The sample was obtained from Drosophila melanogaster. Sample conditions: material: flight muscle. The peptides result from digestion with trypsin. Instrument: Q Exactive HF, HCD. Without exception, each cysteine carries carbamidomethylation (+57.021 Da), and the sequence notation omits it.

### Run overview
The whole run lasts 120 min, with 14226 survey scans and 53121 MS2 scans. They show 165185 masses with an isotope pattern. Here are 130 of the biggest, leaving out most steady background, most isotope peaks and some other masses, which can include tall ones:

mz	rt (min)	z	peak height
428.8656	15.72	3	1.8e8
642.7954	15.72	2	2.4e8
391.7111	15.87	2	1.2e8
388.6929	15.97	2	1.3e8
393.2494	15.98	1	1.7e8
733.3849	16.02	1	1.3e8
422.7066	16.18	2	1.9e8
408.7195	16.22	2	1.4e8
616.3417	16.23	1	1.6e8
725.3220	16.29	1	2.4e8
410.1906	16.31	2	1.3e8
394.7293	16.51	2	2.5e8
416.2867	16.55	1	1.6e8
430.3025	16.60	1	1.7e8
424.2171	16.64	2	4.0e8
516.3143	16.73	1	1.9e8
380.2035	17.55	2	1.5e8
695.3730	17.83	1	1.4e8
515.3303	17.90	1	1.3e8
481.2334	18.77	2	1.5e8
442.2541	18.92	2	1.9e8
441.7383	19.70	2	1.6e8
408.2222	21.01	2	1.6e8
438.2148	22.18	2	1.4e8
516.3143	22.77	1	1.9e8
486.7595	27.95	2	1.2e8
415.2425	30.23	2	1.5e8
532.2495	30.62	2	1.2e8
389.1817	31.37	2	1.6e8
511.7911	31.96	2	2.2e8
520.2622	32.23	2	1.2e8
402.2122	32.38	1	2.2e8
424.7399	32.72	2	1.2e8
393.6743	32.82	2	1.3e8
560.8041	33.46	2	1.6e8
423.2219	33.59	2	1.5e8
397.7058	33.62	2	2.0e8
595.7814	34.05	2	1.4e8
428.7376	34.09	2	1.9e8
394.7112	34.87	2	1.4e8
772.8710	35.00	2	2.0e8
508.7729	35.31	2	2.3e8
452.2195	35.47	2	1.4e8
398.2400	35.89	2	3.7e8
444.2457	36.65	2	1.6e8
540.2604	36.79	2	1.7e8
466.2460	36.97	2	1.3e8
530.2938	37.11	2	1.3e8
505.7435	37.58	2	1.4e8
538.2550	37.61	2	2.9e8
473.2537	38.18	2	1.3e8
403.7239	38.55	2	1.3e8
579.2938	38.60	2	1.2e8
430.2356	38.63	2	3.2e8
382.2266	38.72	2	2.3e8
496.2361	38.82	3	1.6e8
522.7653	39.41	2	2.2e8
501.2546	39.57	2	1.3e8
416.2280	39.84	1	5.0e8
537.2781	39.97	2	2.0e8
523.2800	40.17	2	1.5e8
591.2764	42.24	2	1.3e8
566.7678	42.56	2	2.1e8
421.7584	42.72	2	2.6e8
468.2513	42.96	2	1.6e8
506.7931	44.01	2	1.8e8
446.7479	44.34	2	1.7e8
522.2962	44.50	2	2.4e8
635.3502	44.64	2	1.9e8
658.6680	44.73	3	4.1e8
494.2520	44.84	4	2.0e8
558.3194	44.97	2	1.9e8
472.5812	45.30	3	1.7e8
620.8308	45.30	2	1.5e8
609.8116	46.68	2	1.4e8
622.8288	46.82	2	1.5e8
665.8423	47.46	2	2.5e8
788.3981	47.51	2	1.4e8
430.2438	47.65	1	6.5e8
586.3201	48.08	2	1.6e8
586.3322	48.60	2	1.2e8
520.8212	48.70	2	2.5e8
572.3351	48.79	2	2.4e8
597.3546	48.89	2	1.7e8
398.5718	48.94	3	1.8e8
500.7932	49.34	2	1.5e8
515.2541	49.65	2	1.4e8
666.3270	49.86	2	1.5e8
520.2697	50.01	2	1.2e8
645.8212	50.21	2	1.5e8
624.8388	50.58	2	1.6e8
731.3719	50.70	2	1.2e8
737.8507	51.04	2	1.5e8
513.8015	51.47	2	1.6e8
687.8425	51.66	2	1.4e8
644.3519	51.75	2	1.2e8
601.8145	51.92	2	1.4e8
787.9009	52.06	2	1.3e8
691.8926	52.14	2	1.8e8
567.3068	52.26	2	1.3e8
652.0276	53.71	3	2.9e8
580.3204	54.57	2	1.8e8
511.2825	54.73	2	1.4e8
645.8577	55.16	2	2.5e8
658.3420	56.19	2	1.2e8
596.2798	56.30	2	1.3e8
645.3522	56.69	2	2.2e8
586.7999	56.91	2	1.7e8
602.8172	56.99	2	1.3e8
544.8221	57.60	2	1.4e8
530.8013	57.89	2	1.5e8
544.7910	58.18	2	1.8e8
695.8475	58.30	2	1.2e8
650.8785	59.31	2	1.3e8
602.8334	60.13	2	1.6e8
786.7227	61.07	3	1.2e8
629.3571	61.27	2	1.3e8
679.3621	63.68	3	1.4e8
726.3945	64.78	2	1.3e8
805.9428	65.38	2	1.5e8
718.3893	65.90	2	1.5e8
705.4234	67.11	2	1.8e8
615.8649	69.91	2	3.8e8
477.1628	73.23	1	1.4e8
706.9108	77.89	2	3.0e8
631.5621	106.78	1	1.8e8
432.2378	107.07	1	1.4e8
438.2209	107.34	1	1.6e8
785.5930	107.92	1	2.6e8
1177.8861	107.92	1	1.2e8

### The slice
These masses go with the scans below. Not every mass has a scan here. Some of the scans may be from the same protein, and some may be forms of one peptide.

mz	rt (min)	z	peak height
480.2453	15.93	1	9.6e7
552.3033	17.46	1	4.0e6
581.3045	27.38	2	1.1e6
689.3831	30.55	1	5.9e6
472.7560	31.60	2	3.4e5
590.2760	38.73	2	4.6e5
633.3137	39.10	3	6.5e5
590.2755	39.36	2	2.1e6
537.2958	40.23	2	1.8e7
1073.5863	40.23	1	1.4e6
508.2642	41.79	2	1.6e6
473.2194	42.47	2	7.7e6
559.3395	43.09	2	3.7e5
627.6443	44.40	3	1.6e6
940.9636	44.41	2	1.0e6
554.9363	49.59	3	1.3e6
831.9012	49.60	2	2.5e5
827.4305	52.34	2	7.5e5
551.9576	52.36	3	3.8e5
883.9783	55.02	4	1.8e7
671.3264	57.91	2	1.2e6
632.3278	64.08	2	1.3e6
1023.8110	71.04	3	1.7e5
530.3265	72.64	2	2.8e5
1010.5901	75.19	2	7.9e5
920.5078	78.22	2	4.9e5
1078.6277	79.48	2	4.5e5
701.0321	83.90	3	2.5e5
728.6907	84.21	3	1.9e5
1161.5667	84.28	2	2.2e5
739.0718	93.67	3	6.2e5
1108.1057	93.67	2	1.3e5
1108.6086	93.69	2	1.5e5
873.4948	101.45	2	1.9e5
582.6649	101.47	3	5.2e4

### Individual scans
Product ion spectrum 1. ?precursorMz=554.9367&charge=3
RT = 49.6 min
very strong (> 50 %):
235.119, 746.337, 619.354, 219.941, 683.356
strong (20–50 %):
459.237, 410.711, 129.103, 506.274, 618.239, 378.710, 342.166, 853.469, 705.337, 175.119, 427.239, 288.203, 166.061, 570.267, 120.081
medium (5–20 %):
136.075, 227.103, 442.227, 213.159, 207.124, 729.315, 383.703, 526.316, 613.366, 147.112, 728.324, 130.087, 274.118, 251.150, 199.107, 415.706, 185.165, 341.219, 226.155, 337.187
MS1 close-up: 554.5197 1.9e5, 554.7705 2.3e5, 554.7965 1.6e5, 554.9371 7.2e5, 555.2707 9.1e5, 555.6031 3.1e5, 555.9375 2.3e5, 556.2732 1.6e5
Explained peaks: y1 +R 175.12, y4 +TFM(+15.99) 570.27, y5 +L 683.36, y6++ +H 410.71, y7++ +P 459.24, b2 +KP 226.16, b6 746.34, y4-CH4SO 506.27, y5-CH4SO 619.35, y6-CH4SO++ 378.71, y7-CH4SO 853.47, y7-CH4SO++ 427.24, b3-H2O 337.19, b6-H2O 728.32, b6-NH3 729.32, int PEEFD 618.24, F immonium 120.08
Candidates, best first: {"KPEEFDPHLTFM(+15.99)R": "near certain, 99%"}
Protein: Alpha-mannosidase (LManII, Q8IPB7)

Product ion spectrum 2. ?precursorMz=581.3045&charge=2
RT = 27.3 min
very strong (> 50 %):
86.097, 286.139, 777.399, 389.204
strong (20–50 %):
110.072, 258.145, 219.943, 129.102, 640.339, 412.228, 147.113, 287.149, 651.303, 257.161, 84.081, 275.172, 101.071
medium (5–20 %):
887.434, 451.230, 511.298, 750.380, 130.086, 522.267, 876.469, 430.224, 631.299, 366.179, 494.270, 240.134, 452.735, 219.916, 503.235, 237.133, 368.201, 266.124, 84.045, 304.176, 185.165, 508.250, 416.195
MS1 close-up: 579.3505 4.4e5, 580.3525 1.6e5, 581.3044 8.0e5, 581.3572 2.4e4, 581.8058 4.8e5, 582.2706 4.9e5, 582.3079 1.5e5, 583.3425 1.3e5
Explained peaks: y1 +K 147.11, y2 +Q 275.17, y3 +H 412.23, y4 +V 511.30, y5 +E 640.34, y6 +H 777.40, y6++ 389.20, y7 +V 876.47, b3 +GDL 286.14, b5 +VH 522.27, b6 +E 651.30, b7 +V 750.38, b8 +H 887.43, b9++ +Q 508.25, y1-H2O 129.10, y1-NH3 130.09, y2-H2O 257.16, y4-NH3 494.27, y7-NH3++ 430.22, a3 258.15, int VH 237.13, int HQ 266.12, int VHE 366.18, int HEVH 503.24, E-H2O immonium 84.05, K-NH3 immonium 84.08, L/I immonium 86.10, Q immonium 101.07, H immonium 110.07
Candidates, best first: {"GDLVHEVHQK": "near certain, 99%"}
Protein: Alpha-mannosidase (LManII, Q8IPB7)

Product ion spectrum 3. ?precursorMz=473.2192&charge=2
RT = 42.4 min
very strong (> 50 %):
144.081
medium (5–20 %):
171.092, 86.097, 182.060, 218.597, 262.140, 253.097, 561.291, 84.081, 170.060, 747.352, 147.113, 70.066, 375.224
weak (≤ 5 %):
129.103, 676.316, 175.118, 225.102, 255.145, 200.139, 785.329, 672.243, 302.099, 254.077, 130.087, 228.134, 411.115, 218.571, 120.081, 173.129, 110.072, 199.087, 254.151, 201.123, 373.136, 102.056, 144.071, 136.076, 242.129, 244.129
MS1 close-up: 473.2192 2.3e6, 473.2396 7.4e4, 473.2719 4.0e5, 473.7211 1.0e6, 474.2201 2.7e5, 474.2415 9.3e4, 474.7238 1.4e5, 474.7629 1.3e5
Explained peaks: none
Candidates, best first: unidentified

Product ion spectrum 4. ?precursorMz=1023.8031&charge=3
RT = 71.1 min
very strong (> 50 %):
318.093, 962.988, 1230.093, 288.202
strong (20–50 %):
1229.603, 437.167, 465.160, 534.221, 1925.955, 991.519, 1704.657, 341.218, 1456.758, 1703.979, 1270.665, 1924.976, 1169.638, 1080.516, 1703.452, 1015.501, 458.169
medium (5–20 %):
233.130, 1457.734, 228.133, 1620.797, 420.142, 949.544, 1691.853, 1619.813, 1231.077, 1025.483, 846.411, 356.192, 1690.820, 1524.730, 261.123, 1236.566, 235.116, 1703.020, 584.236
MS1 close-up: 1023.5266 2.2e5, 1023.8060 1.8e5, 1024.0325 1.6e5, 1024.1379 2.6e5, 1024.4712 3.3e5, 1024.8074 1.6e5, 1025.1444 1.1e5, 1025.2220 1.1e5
Explained peaks: y8 949.54, y10 +GY 1169.64, y11 +T 1270.67, y12 +W 1456.76, y13 +Y 1619.81, y16 +PHA 1924.98, y16++ 962.99, y21++ 1229.60, b3 +SDD 318.09, b4 +F 465.16, a4 437.17, int PYASD 534.22
Candidates, best first: {"SDDFFPYASDPHAYWTGYFTSRPTLK": "very likely, 90%"}
Protein: Alpha-mannosidase (LManII, Q8IPB7)

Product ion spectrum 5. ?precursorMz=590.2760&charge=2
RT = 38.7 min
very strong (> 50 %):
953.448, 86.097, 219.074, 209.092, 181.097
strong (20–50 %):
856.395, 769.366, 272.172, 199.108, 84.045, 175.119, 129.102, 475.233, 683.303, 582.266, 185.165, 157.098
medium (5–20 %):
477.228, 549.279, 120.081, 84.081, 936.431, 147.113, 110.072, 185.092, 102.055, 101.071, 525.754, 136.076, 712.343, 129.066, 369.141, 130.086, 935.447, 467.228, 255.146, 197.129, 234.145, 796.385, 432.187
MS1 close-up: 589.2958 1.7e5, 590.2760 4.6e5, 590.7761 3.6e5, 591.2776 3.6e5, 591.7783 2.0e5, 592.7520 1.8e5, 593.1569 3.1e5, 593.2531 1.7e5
Explained peaks: y1 +R 175.12, y2 +P 272.17, y4 +NY 549.28, y5 +Y 712.34, y6 +G 769.37, y7 +S 856.40, y8 +P 953.45, y8++ 477.23, y9++ +P 525.75, y2-NH3 255.15, y8-H2O 935.45, y8-NH3 936.43, b2-H2O 209.09, a1 102.06, a2 199.11, int PS-CO 157.10, int PS 185.09, E-H2O immonium 84.05, Y immonium 136.08
Candidates, best first: {"EPPSGYNYPR": "near certain, 99%"}
Protein: GCR 1 protein (GCR 1, Q23709)

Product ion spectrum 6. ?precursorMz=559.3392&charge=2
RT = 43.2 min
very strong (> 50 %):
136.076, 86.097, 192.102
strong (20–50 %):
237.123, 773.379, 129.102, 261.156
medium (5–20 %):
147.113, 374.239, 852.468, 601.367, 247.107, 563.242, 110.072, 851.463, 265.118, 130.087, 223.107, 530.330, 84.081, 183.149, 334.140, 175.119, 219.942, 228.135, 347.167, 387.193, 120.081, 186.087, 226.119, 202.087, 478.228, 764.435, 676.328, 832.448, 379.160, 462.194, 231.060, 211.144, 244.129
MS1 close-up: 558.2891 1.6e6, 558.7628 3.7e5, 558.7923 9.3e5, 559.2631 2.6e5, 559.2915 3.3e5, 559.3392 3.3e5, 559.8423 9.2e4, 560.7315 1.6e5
Explained peaks: y1 +K 147.11, y1-H2O 129.10, y1-NH3 130.09, K-NH3 immonium 84.08, L/I immonium 86.10, H immonium 110.07
Candidates, best first: {"HPLISPGAVVK": "toss-up, 60%"}
Protein: Translation initiation factor eIF2B subunit gamma (eIF2B-gamma-RA, Q95SC4), if the peptide is right
Another precursor seems to contribute: YTSYAGVINK/2 at m/z 558.29, with y2 261.16, b2 265.12, y3 374.24, y5 530.33, y6 601.37, y7 764.44, y8 851.46

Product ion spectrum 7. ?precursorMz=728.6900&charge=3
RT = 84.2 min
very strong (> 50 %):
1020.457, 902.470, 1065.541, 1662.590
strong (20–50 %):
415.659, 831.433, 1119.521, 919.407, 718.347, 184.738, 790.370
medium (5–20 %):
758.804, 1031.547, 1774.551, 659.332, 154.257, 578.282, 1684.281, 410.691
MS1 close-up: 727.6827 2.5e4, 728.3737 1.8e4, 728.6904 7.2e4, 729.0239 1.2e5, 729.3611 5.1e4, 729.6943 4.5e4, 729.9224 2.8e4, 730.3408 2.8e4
Explained peaks: y5 659.33, y6 +M 790.37, y7 +E 919.41, y8 +T 1020.46, y9 +V 1119.52, b6 718.35, b7 +L 831.43, b8 +A 902.47, b9 +Y 1065.54
Candidates, best first: {"ERVDAFLAYVTEMAEHFR": "very likely, 90%"}
Protein: Alpha-mannosidase (LManII, Q8IPB7)

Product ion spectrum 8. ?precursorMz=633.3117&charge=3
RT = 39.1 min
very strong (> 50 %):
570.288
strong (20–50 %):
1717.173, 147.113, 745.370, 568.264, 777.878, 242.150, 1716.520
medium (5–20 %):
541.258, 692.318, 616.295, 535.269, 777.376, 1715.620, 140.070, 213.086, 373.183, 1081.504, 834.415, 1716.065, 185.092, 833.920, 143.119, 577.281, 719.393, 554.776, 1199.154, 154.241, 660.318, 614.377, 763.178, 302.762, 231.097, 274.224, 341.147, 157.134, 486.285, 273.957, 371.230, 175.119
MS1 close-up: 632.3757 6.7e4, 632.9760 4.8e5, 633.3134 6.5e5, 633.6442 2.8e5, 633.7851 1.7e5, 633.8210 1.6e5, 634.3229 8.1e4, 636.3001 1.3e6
Explained peaks: y1 +K 147.11, y5 535.27, y7 +AI 719.39, y8 +D 834.42, y10++ +HH 554.78, y12++ +M(+15.99)Q 692.32, y14++ +GI 777.38, y15++ +L 833.92, b2 +ET 231.10, y12-CH4SO++ 660.32, y14-CH4SO++ 745.37, b2-H2O 213.09, y14++ iso1 777.88
Candidates, best first: {"ETLGIM(+15.99)QHHDAITGTEK via the M+1 peak": "near certain, 99%"}
Protein: Alpha-mannosidase (LManII, Q8IPB7)

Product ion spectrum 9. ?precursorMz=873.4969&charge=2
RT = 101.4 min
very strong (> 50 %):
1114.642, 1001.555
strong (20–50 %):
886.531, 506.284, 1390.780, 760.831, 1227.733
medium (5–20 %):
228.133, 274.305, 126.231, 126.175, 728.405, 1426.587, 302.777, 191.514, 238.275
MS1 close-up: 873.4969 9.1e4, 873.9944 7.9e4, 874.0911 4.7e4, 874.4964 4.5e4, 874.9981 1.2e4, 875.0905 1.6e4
Explained peaks: y8 886.53, y9 +D 1001.56, y10 +I 1114.64, y11 +I 1227.73, y12 +Y 1390.78, b3 +AGV 228.13, b7-NH3 728.41
Candidates, best first: {"AGVQYIIDSVVEALLR": "very likely, 90%"}
Protein: Alpha-mannosidase (LManII, Q8IPB7)

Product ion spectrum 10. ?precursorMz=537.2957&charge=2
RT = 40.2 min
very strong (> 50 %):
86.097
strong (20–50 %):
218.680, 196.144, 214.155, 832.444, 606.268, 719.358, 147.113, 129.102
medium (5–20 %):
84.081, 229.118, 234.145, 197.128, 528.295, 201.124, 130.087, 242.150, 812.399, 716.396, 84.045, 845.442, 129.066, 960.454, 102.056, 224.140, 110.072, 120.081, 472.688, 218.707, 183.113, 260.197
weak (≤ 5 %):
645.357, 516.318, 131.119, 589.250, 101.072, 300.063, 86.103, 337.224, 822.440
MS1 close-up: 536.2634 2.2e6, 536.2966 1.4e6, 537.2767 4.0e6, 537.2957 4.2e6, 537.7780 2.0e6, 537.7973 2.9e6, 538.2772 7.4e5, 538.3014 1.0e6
Explained peaks: y1 +K 147.11, y2 +S 234.15, y5 +NEE 606.27, y6 +L 719.36, y7 +L 832.44, b2 +QI 242.15, y1-H2O 129.10, y1-NH3 130.09, y5-NH3 589.25, b2-H2O 224.14, b3-H2O 337.22, b7-H2O 822.44, a1 101.07, a2 214.16, parent-H2O++ 528.30, E-H2O immonium 84.05, K-NH3 immonium 84.08, L/I immonium 86.10, E immonium 102.06
Candidates, best first: {"QILLNEESK": "near certain, 99%"}
Protein: GCR 1 protein (GCR 1, Q23709)

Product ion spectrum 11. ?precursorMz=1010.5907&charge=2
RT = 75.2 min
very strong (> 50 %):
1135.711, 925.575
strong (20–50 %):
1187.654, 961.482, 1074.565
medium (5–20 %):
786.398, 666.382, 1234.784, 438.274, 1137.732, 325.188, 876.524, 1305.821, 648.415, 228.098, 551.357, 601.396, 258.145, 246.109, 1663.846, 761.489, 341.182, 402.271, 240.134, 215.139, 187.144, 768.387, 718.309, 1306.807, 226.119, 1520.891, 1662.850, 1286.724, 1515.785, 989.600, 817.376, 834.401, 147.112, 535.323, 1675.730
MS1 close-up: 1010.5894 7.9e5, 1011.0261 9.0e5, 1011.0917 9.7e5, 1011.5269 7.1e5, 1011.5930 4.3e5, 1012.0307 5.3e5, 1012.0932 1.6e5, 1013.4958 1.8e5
Explained peaks: y1 +K 147.11, y5 601.40, y8 +PQV 925.58, y10 +PI 1135.71, y11 +V 1234.78, y12 +A 1305.82, y14 +SQ 1520.89, b3 +GVT 258.15, b8 786.40, b3-H2O 240.13, b8-H2O 768.39, int TL-CO 187.14, int TL 215.14, int PQ 226.12, int PQV 325.19, int IPQV 438.27, int PIPQV 535.32, int PQVLI 551.36, int PQVLID 666.38
Candidates, best first: {"GVTLESQAVPIPQVLIDIK": "very likely, 90%"}
Protein: Alpha-mannosidase (LManII, Q8IPB7)
Another precursor seems to contribute: SGTIFDNVLITDDVELAAK/2 at m/z 1011.03, with b3 246.11, y4 402.27, b8 834.40, y9 961.48, y10 1074.57, y11 1187.65, y12 1286.72, y14 1515.79

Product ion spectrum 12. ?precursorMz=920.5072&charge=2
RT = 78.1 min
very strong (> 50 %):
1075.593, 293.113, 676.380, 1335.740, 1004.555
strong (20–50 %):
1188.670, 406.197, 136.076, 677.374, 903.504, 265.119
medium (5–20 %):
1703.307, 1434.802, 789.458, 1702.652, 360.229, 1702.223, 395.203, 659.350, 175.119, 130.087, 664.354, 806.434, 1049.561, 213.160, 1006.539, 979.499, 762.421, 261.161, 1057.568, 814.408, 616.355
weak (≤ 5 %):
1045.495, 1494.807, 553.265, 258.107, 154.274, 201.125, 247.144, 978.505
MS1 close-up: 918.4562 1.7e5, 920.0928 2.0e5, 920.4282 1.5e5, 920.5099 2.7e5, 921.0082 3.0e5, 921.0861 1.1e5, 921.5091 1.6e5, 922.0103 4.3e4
Explained peaks: y1 +R 175.12, y3 +GY 395.20, y6 +PAL 676.38, y7 +I 789.46, y8 +N 903.50, y9 +T 1004.56, y10 +A 1075.59, y11 +L 1188.67, y12 +F 1335.74, y13 +V 1434.80, b2 +YE 293.11, b3 +I 406.20, y6-NH3 659.35, y10-H2O 1057.57, a2 265.12, int IV 213.16, int VF 247.14, int FL 261.16, int IVF 360.23, Y immonium 136.08
Candidates, best first: {"YEIVFLATNIPALGYR": "near certain, 99%"}
Protein: Alpha-mannosidase (LManII, Q8IPB7)

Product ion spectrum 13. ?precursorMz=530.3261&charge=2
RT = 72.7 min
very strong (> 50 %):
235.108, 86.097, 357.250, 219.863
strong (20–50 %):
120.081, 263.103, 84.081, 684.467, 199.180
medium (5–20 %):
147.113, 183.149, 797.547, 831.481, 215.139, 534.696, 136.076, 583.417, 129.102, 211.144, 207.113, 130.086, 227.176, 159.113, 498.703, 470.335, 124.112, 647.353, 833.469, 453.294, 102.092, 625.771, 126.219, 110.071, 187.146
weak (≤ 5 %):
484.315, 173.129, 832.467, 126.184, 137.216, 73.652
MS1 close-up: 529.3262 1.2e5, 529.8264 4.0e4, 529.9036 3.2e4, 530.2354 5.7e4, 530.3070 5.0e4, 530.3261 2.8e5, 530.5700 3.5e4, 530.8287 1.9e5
Explained peaks: y1 +K 147.11, y3 +PI 357.25, y4 +L 470.34, y5 +L 583.42, y6 +T 684.47, y7 +I 797.55, b2 +DF 263.10, y1-H2O 129.10, y1-NH3 130.09, a2 235.11, int LP-CO 183.15, int IT-CO 187.15, int LL-CO 199.18, int LP 211.14, int IT 215.14, int LL 227.18, K-NH3 immonium 84.08, L/I immonium 86.10, F immonium 120.08
Candidates, best first: {"DFITLLPIK": "near certain, 99%"}
Protein: Supernumerary limbs, isoform B (slmb, A0A0B4KHK1)

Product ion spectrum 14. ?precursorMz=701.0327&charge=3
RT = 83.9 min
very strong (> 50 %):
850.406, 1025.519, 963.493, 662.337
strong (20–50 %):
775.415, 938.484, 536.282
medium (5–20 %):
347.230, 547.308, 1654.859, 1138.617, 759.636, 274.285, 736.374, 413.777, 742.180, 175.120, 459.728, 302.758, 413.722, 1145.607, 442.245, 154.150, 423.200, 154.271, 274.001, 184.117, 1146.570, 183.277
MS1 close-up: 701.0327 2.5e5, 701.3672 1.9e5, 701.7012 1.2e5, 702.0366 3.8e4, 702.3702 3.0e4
Explained peaks: y3 +SLK 347.23, y5 +AE 547.31, y6 +D 662.34, y7 +L 775.42, y8 +Y 938.48, y9 +S 1025.52, y10 +L 1138.62, b4 423.20, b5 +I 536.28, b7 +AE 736.37, b8 +N 850.41, b9 +I 963.49, b11-H2O 1145.61, b11-NH3 1146.57
Candidates, best first: {"GLDHIAENILSYLDAESLK": "near certain, 99%"}
Protein: Supernumerary limbs, isoform B (slmb, A0A0B4KHK1)

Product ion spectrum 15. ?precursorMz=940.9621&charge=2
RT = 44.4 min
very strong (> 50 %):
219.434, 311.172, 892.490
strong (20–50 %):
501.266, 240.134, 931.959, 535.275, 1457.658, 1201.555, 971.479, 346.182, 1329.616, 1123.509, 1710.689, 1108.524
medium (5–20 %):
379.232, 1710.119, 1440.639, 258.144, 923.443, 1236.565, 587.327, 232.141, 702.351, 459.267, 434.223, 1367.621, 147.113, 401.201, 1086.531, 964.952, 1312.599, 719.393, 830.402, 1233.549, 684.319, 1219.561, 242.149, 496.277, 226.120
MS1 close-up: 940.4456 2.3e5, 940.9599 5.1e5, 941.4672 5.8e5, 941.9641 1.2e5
Explained peaks: y1 +K 147.11, y4 +GTE 434.22, y5 +T 535.28, y7 +AI 719.39, y9 +HD 971.48, y10 +H 1108.52, y12 +MQ 1367.62, y12++ 684.32, b4 401.20, b11 1233.55, y2-H2O 258.14, y11-NH3 1219.56, b5-H2O 496.28, b12-NH3 1329.62, parent-H2O++ 931.96
Candidates, best first: {"ETLGIMQHHDAITGTEK": "near certain, 99%"}
Protein: Alpha-mannosidase (LManII, Q8IPB7)

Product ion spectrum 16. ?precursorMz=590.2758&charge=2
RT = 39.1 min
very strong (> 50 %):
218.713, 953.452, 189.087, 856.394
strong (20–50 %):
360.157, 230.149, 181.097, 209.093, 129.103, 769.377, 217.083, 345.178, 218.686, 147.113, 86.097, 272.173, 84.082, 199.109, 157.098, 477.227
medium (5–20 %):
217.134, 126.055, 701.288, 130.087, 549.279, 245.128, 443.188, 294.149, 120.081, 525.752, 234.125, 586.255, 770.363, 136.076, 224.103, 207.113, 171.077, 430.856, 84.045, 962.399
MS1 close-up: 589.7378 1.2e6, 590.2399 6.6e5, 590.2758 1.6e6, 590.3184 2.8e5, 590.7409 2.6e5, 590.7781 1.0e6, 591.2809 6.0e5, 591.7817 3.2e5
The same precursor as scan 5 and at about the same time. Shared peaks include scan 5's y2, y4, y6, y7, y8, y8++ and y9++.
Explained peaks: y2 +PR 272.17, y4 +NY 549.28, y6 +GY 769.38, y7 +S 856.39, y8 +P 953.45, y8++ 477.23, y9++ +P 525.75, b2-H2O 209.09, a2 199.11, E-H2O immonium 84.05, Y immonium 136.08
Candidates, best first: {"EPPSGYNYPR": "near certain, 99%"}
Protein: GCR 1 protein (GCR 1, Q23709)

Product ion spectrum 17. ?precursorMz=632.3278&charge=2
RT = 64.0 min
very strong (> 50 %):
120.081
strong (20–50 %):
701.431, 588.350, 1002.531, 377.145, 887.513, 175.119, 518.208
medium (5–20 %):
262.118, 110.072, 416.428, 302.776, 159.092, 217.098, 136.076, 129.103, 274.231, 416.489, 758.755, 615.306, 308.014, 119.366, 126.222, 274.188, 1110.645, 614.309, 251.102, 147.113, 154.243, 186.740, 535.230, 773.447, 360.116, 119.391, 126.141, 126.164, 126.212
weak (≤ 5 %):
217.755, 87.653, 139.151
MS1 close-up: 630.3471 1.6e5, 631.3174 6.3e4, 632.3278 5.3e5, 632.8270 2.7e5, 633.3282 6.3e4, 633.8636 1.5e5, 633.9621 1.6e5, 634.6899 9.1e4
Explained peaks: y1 +R 175.12, y2 +V 274.19, y5 +SQV 588.35, y6 +I 701.43, y7 +W 887.51, y8 +D 1002.53, b2 +FN 262.12, b3 +D 377.15, b3-NH3 360.12, F immonium 120.08, W immonium 159.09
Candidates, best first: {"FNDWISQVVR": "near certain, 99%"}
Protein: Alpha-mannosidase (LManII, Q8IPB7)

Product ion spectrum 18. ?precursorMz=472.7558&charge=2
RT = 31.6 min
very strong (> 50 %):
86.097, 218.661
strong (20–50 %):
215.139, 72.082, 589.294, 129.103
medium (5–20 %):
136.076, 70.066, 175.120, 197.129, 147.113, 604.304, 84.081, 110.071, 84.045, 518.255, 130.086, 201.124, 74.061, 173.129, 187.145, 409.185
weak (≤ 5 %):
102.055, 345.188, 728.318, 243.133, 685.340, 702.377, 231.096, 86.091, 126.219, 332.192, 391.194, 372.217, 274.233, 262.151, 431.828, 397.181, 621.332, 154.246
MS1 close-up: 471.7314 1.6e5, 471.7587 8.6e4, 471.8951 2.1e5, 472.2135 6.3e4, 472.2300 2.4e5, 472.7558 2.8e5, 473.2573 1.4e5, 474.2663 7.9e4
Explained peaks: y1 +K 147.11, y3 +NA 332.19, y5 +AD 518.26, y6 +A 589.29, y7 +I 702.38, b2 +EI 243.13, y1-H2O 129.10, y1-NH3 130.09, y2-NH3 201.12, a1 102.06, a2 215.14, E-H2O immonium 84.05, K-NH3 immonium 84.08, L/I immonium 86.10
Candidates, best first: {"EIIAADNAK": "near certain, 99%"}
Protein: Translation initiation factor eIF2B subunit gamma (eIF2B-gamma-RA, Q95SC4)

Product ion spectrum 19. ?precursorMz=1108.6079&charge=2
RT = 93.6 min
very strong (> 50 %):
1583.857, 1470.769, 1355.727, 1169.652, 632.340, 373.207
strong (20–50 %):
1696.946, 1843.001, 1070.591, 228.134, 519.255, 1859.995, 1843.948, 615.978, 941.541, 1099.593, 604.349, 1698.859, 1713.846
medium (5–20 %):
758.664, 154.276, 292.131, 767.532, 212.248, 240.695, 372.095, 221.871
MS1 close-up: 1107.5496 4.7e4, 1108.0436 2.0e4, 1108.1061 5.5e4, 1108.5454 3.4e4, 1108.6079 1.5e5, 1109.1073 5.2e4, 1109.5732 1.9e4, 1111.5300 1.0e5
Explained peaks: y3 +PEK 373.21, y8 941.54, y9 +E 1070.59, y10 +V 1169.65, y13 +DSV 1470.77, y14 +I 1583.86, y15 +I 1696.95, y16 +Y 1860.00, b3 +AGV 228.13, b5 +QY 519.26, b6 +I 632.34, b17 1843.00, a6 604.35, parent-NH3++ 1099.59, int QY 292.13
Candidates, best first: {"AGVQYIIDSVVEALLRDPEK via the M+1 peak": "near certain, 99%"}
Protein: Alpha-mannosidase (LManII, Q8IPB7)

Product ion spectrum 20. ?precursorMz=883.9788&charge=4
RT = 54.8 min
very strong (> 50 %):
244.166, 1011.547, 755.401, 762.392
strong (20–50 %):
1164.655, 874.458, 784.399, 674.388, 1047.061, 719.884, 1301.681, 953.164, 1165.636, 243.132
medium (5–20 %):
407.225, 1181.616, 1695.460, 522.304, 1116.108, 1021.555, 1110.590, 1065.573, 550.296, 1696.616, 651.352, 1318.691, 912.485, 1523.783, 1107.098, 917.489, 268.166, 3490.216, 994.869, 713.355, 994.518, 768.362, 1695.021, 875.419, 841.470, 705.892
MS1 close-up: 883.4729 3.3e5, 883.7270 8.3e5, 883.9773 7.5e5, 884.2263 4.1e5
Explained peaks: none
Candidates, best first: unidentified

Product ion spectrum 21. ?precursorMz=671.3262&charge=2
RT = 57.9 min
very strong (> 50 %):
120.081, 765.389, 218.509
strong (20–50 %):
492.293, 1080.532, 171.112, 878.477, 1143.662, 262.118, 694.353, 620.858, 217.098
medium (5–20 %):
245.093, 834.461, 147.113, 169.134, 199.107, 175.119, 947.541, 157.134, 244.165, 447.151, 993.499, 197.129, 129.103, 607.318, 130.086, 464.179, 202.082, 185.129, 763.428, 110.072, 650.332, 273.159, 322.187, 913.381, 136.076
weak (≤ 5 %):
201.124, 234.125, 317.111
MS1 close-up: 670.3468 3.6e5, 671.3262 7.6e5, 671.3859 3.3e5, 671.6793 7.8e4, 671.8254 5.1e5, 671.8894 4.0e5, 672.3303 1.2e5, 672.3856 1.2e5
Explained peaks: y1 +R 175.12, y2 +F 322.19, y4 +GI 492.29, y5 +D 607.32, y6 +S 694.35, y7 +A 765.39, y8 +I 878.48, y9 +D 993.50, y10 +S 1080.53, b2 +FN 262.12, b4 +SD 464.18, b2-NH3 245.09, b4-NH3 447.15, a2 234.13, int IA-CO 157.13, int GI 171.11, int IA 185.13, int NS 202.08, int NSD 317.11, F immonium 120.08
Candidates, best first: {"FNSDIASDGIFR": "near certain, 99%"}
Protein: Alpha-mannosidase (LManII, Q8IPB7)

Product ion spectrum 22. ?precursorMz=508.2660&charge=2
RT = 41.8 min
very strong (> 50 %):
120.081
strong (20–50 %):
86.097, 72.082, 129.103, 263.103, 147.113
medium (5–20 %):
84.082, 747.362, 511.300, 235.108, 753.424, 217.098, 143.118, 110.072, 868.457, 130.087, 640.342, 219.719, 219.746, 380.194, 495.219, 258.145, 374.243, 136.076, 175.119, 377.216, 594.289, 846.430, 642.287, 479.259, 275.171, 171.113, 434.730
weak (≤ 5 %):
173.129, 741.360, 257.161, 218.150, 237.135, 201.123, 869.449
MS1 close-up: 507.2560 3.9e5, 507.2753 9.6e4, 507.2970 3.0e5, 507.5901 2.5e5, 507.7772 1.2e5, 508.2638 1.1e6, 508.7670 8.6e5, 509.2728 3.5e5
Explained peaks: y1 +K 147.11, y2 +Q 275.17, y3 +V 374.24, y4 +H 511.30, y5 +E 640.34, y6 +L 753.42, y6++ 377.22, y7 +D 868.46, y7++ 434.73, b2 +FD 263.10, b5 +LEH 642.29, b6 +V 741.36, y1-H2O 129.10, y1-NH3 130.09, y2-H2O 257.16, y2-NH3 258.15, a2 235.11, int HV 237.14, int LEH 380.19, int LEHV 479.26, int DLEH 495.22, V immonium 72.08, K-NH3 immonium 84.08, L/I immonium 86.10, H immonium 110.07, F immonium 120.08
Candidates, best first: {"FDLEHVQK": "near certain, 99%"}
Protein: Isoform 7 of Troponin I (wupA, P36188-8)

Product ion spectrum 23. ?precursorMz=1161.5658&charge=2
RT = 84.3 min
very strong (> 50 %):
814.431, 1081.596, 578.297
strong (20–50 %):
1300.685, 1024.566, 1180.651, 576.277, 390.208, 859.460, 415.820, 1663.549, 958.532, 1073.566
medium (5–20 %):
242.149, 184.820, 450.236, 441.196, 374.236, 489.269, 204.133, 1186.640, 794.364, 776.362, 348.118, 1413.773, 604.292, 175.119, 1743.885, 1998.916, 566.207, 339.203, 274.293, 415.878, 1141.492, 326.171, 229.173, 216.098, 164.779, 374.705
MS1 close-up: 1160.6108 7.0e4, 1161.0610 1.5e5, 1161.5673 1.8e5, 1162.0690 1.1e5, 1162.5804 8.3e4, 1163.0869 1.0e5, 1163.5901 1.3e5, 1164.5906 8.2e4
Explained peaks: y2 +GK 204.13, y4 +GI 374.24, y5 +D 489.27, y6 +D 604.29, y8 +PI 814.43, y10 +PI 1024.57, y11 +G 1081.60, y12 +V 1180.65, b5 566.21, b9 1141.49, b3-H2O 348.12, int PID 326.17, int PIDD 441.20, int FEWL 576.28
Candidates, best first: {"DSYAEFEWLVGPIPIDDGIGK via the M+1 peak": "very likely, 90%"}
Protein: Alpha-mannosidase (LManII, Q8IPB7)

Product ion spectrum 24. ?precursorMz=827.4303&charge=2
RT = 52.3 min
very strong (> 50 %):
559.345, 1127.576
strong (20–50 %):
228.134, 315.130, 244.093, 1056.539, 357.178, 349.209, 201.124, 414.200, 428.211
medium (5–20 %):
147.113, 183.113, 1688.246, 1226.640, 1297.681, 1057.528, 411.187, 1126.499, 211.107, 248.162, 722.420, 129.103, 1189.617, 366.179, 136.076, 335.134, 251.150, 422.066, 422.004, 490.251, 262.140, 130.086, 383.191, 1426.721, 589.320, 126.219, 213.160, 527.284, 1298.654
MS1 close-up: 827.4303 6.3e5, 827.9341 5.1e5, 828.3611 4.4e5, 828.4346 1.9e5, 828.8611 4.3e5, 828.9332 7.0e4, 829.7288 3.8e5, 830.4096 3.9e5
Explained peaks: y1 +K 147.11, y2 +T 248.16, y3 +T 349.21, y5 +PI 559.35, y9 1056.54, y10 +A 1127.58, y11 +V 1226.64, y12 +A 1297.68, y13 +E 1426.72, b2 +IN 228.13, b3 +E 357.18, b4 +A 428.21, b5 +V 527.28, y1-H2O 129.10, y1-NH3 130.09, b2-NH3 211.11, b4-NH3 411.19, int NE 244.09, int NEA 315.13, int GNY 335.13, int NEAV 414.20, Y immonium 136.08
Candidates, best first: {"INEAVAGNYYPITTK": "near certain, 99%"}
Protein: Alpha-mannosidase (LManII, Q8IPB7)

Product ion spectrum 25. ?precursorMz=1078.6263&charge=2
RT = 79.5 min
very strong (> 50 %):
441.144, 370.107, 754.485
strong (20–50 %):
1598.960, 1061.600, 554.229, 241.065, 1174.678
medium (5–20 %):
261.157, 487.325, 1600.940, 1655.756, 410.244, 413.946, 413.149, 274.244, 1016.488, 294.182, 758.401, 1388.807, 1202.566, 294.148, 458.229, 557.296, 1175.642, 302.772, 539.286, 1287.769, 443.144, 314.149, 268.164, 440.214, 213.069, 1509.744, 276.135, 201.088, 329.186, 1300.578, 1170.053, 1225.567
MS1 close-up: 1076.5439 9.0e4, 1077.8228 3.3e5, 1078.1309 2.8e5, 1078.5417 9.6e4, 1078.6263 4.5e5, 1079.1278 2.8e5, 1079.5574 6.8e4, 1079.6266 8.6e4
Explained peaks: none
Candidates, best first: unassigned

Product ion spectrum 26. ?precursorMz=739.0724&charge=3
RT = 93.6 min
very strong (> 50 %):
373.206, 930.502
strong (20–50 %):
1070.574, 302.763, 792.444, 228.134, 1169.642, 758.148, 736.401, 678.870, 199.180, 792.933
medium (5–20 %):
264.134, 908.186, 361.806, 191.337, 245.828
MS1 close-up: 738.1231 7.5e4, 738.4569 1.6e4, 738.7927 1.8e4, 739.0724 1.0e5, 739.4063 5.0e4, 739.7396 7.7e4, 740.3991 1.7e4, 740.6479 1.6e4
Explained peaks: y3 +PEK 373.21, y9 1070.57, y10 +V 1169.64, y16++ 930.50, b3 +AGV 228.13
Candidates, best first: {"AGVQYIIDSVVEALLRDPEK": "very likely, 90%"}
Protein: Alpha-mannosidase (LManII, Q8IPB7)

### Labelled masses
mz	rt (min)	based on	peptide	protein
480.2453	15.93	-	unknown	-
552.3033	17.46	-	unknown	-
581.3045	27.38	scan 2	GDLVHEVHQK	LManII
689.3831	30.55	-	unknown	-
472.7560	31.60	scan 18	EIIAADNAK	eIF2B-gamma-RA
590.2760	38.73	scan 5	EPPSGYNYPR	GCR 1
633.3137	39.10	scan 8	ETLGIM(+15.99)QHHDAITGTEK via the M+1 peak	LManII
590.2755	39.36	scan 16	EPPSGYNYPR	GCR 1
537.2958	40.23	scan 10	QILLNEESK	GCR 1
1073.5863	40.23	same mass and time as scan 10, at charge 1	QILLNEESK	GCR 1
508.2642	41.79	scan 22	FDLEHVQK	wupA
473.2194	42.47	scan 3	unknown	-
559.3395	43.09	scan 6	HPLISPGAVVK (uncertain)	eIF2B-gamma-RA, if the peptide is right
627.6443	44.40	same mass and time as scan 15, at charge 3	ETLGIMQHHDAITGTEK	LManII
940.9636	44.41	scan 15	ETLGIMQHHDAITGTEK	LManII
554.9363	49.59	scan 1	KPEEFDPHLTFM(+15.99)R	LManII
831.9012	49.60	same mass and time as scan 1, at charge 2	KPEEFDPHLTFM(+15.99)R	LManII
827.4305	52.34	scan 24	INEAVAGNYYPITTK	LManII
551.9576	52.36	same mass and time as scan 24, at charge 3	INEAVAGNYYPITTK	LManII
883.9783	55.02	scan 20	unknown	-
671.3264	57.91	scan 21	FNSDIASDGIFR	LManII
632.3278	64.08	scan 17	FNDWISQVVR	LManII
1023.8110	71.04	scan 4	SDDFFPYASDPHAYWTGYFTSRPTLK	LManII
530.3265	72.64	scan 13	DFITLLPIK	slmb
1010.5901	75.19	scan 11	GVTLESQAVPIPQVLIDIK	LManII
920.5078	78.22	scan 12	YEIVFLATNIPALGYR	LManII
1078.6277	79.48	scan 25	unknown	-
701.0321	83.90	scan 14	GLDHIAENILSYLDAESLK	slmb
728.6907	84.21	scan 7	ERVDAFLAYVTEMAEHFR	LManII
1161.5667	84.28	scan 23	DSYAEFEWLVGPIPIDDGIGK via the M+1 peak	LManII
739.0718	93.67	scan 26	AGVQYIIDSVVEALLRDPEK	LManII
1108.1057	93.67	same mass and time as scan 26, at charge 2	AGVQYIIDSVVEALLRDPEK	LManII
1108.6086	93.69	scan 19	AGVQYIIDSVVEALLRDPEK via the M+1 peak	LManII
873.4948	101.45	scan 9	AGVQYIIDSVVEALLR	LManII
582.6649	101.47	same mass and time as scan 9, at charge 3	AGVQYIIDSVVEALLR	LManII

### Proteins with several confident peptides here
- Scans 1, 2, 4, 7, 8, 9, 11, 12, 15, 17, 19, 21, 23, 24 and 26: 13 peptides of Alpha-mannosidase (LManII, Q8IPB7). These scans cover residues 79-98, 274-291, 357-382, 405-434, 534-552, 560-575, 679-698, 703-723, 729-740 and 763-777 of its 1080 residues.
- Scans 5, 10 and 16: 2 peptides of GCR 1 protein (GCR 1, Q23709). These scans cover residues 19-28 and 85-93 of its 188 residues.
- Scans 13 and 14: 2 peptides of Supernumerary limbs, isoform B (slmb, A0A0B4KHK1). These scans cover residues 87-114 of its 597 residues.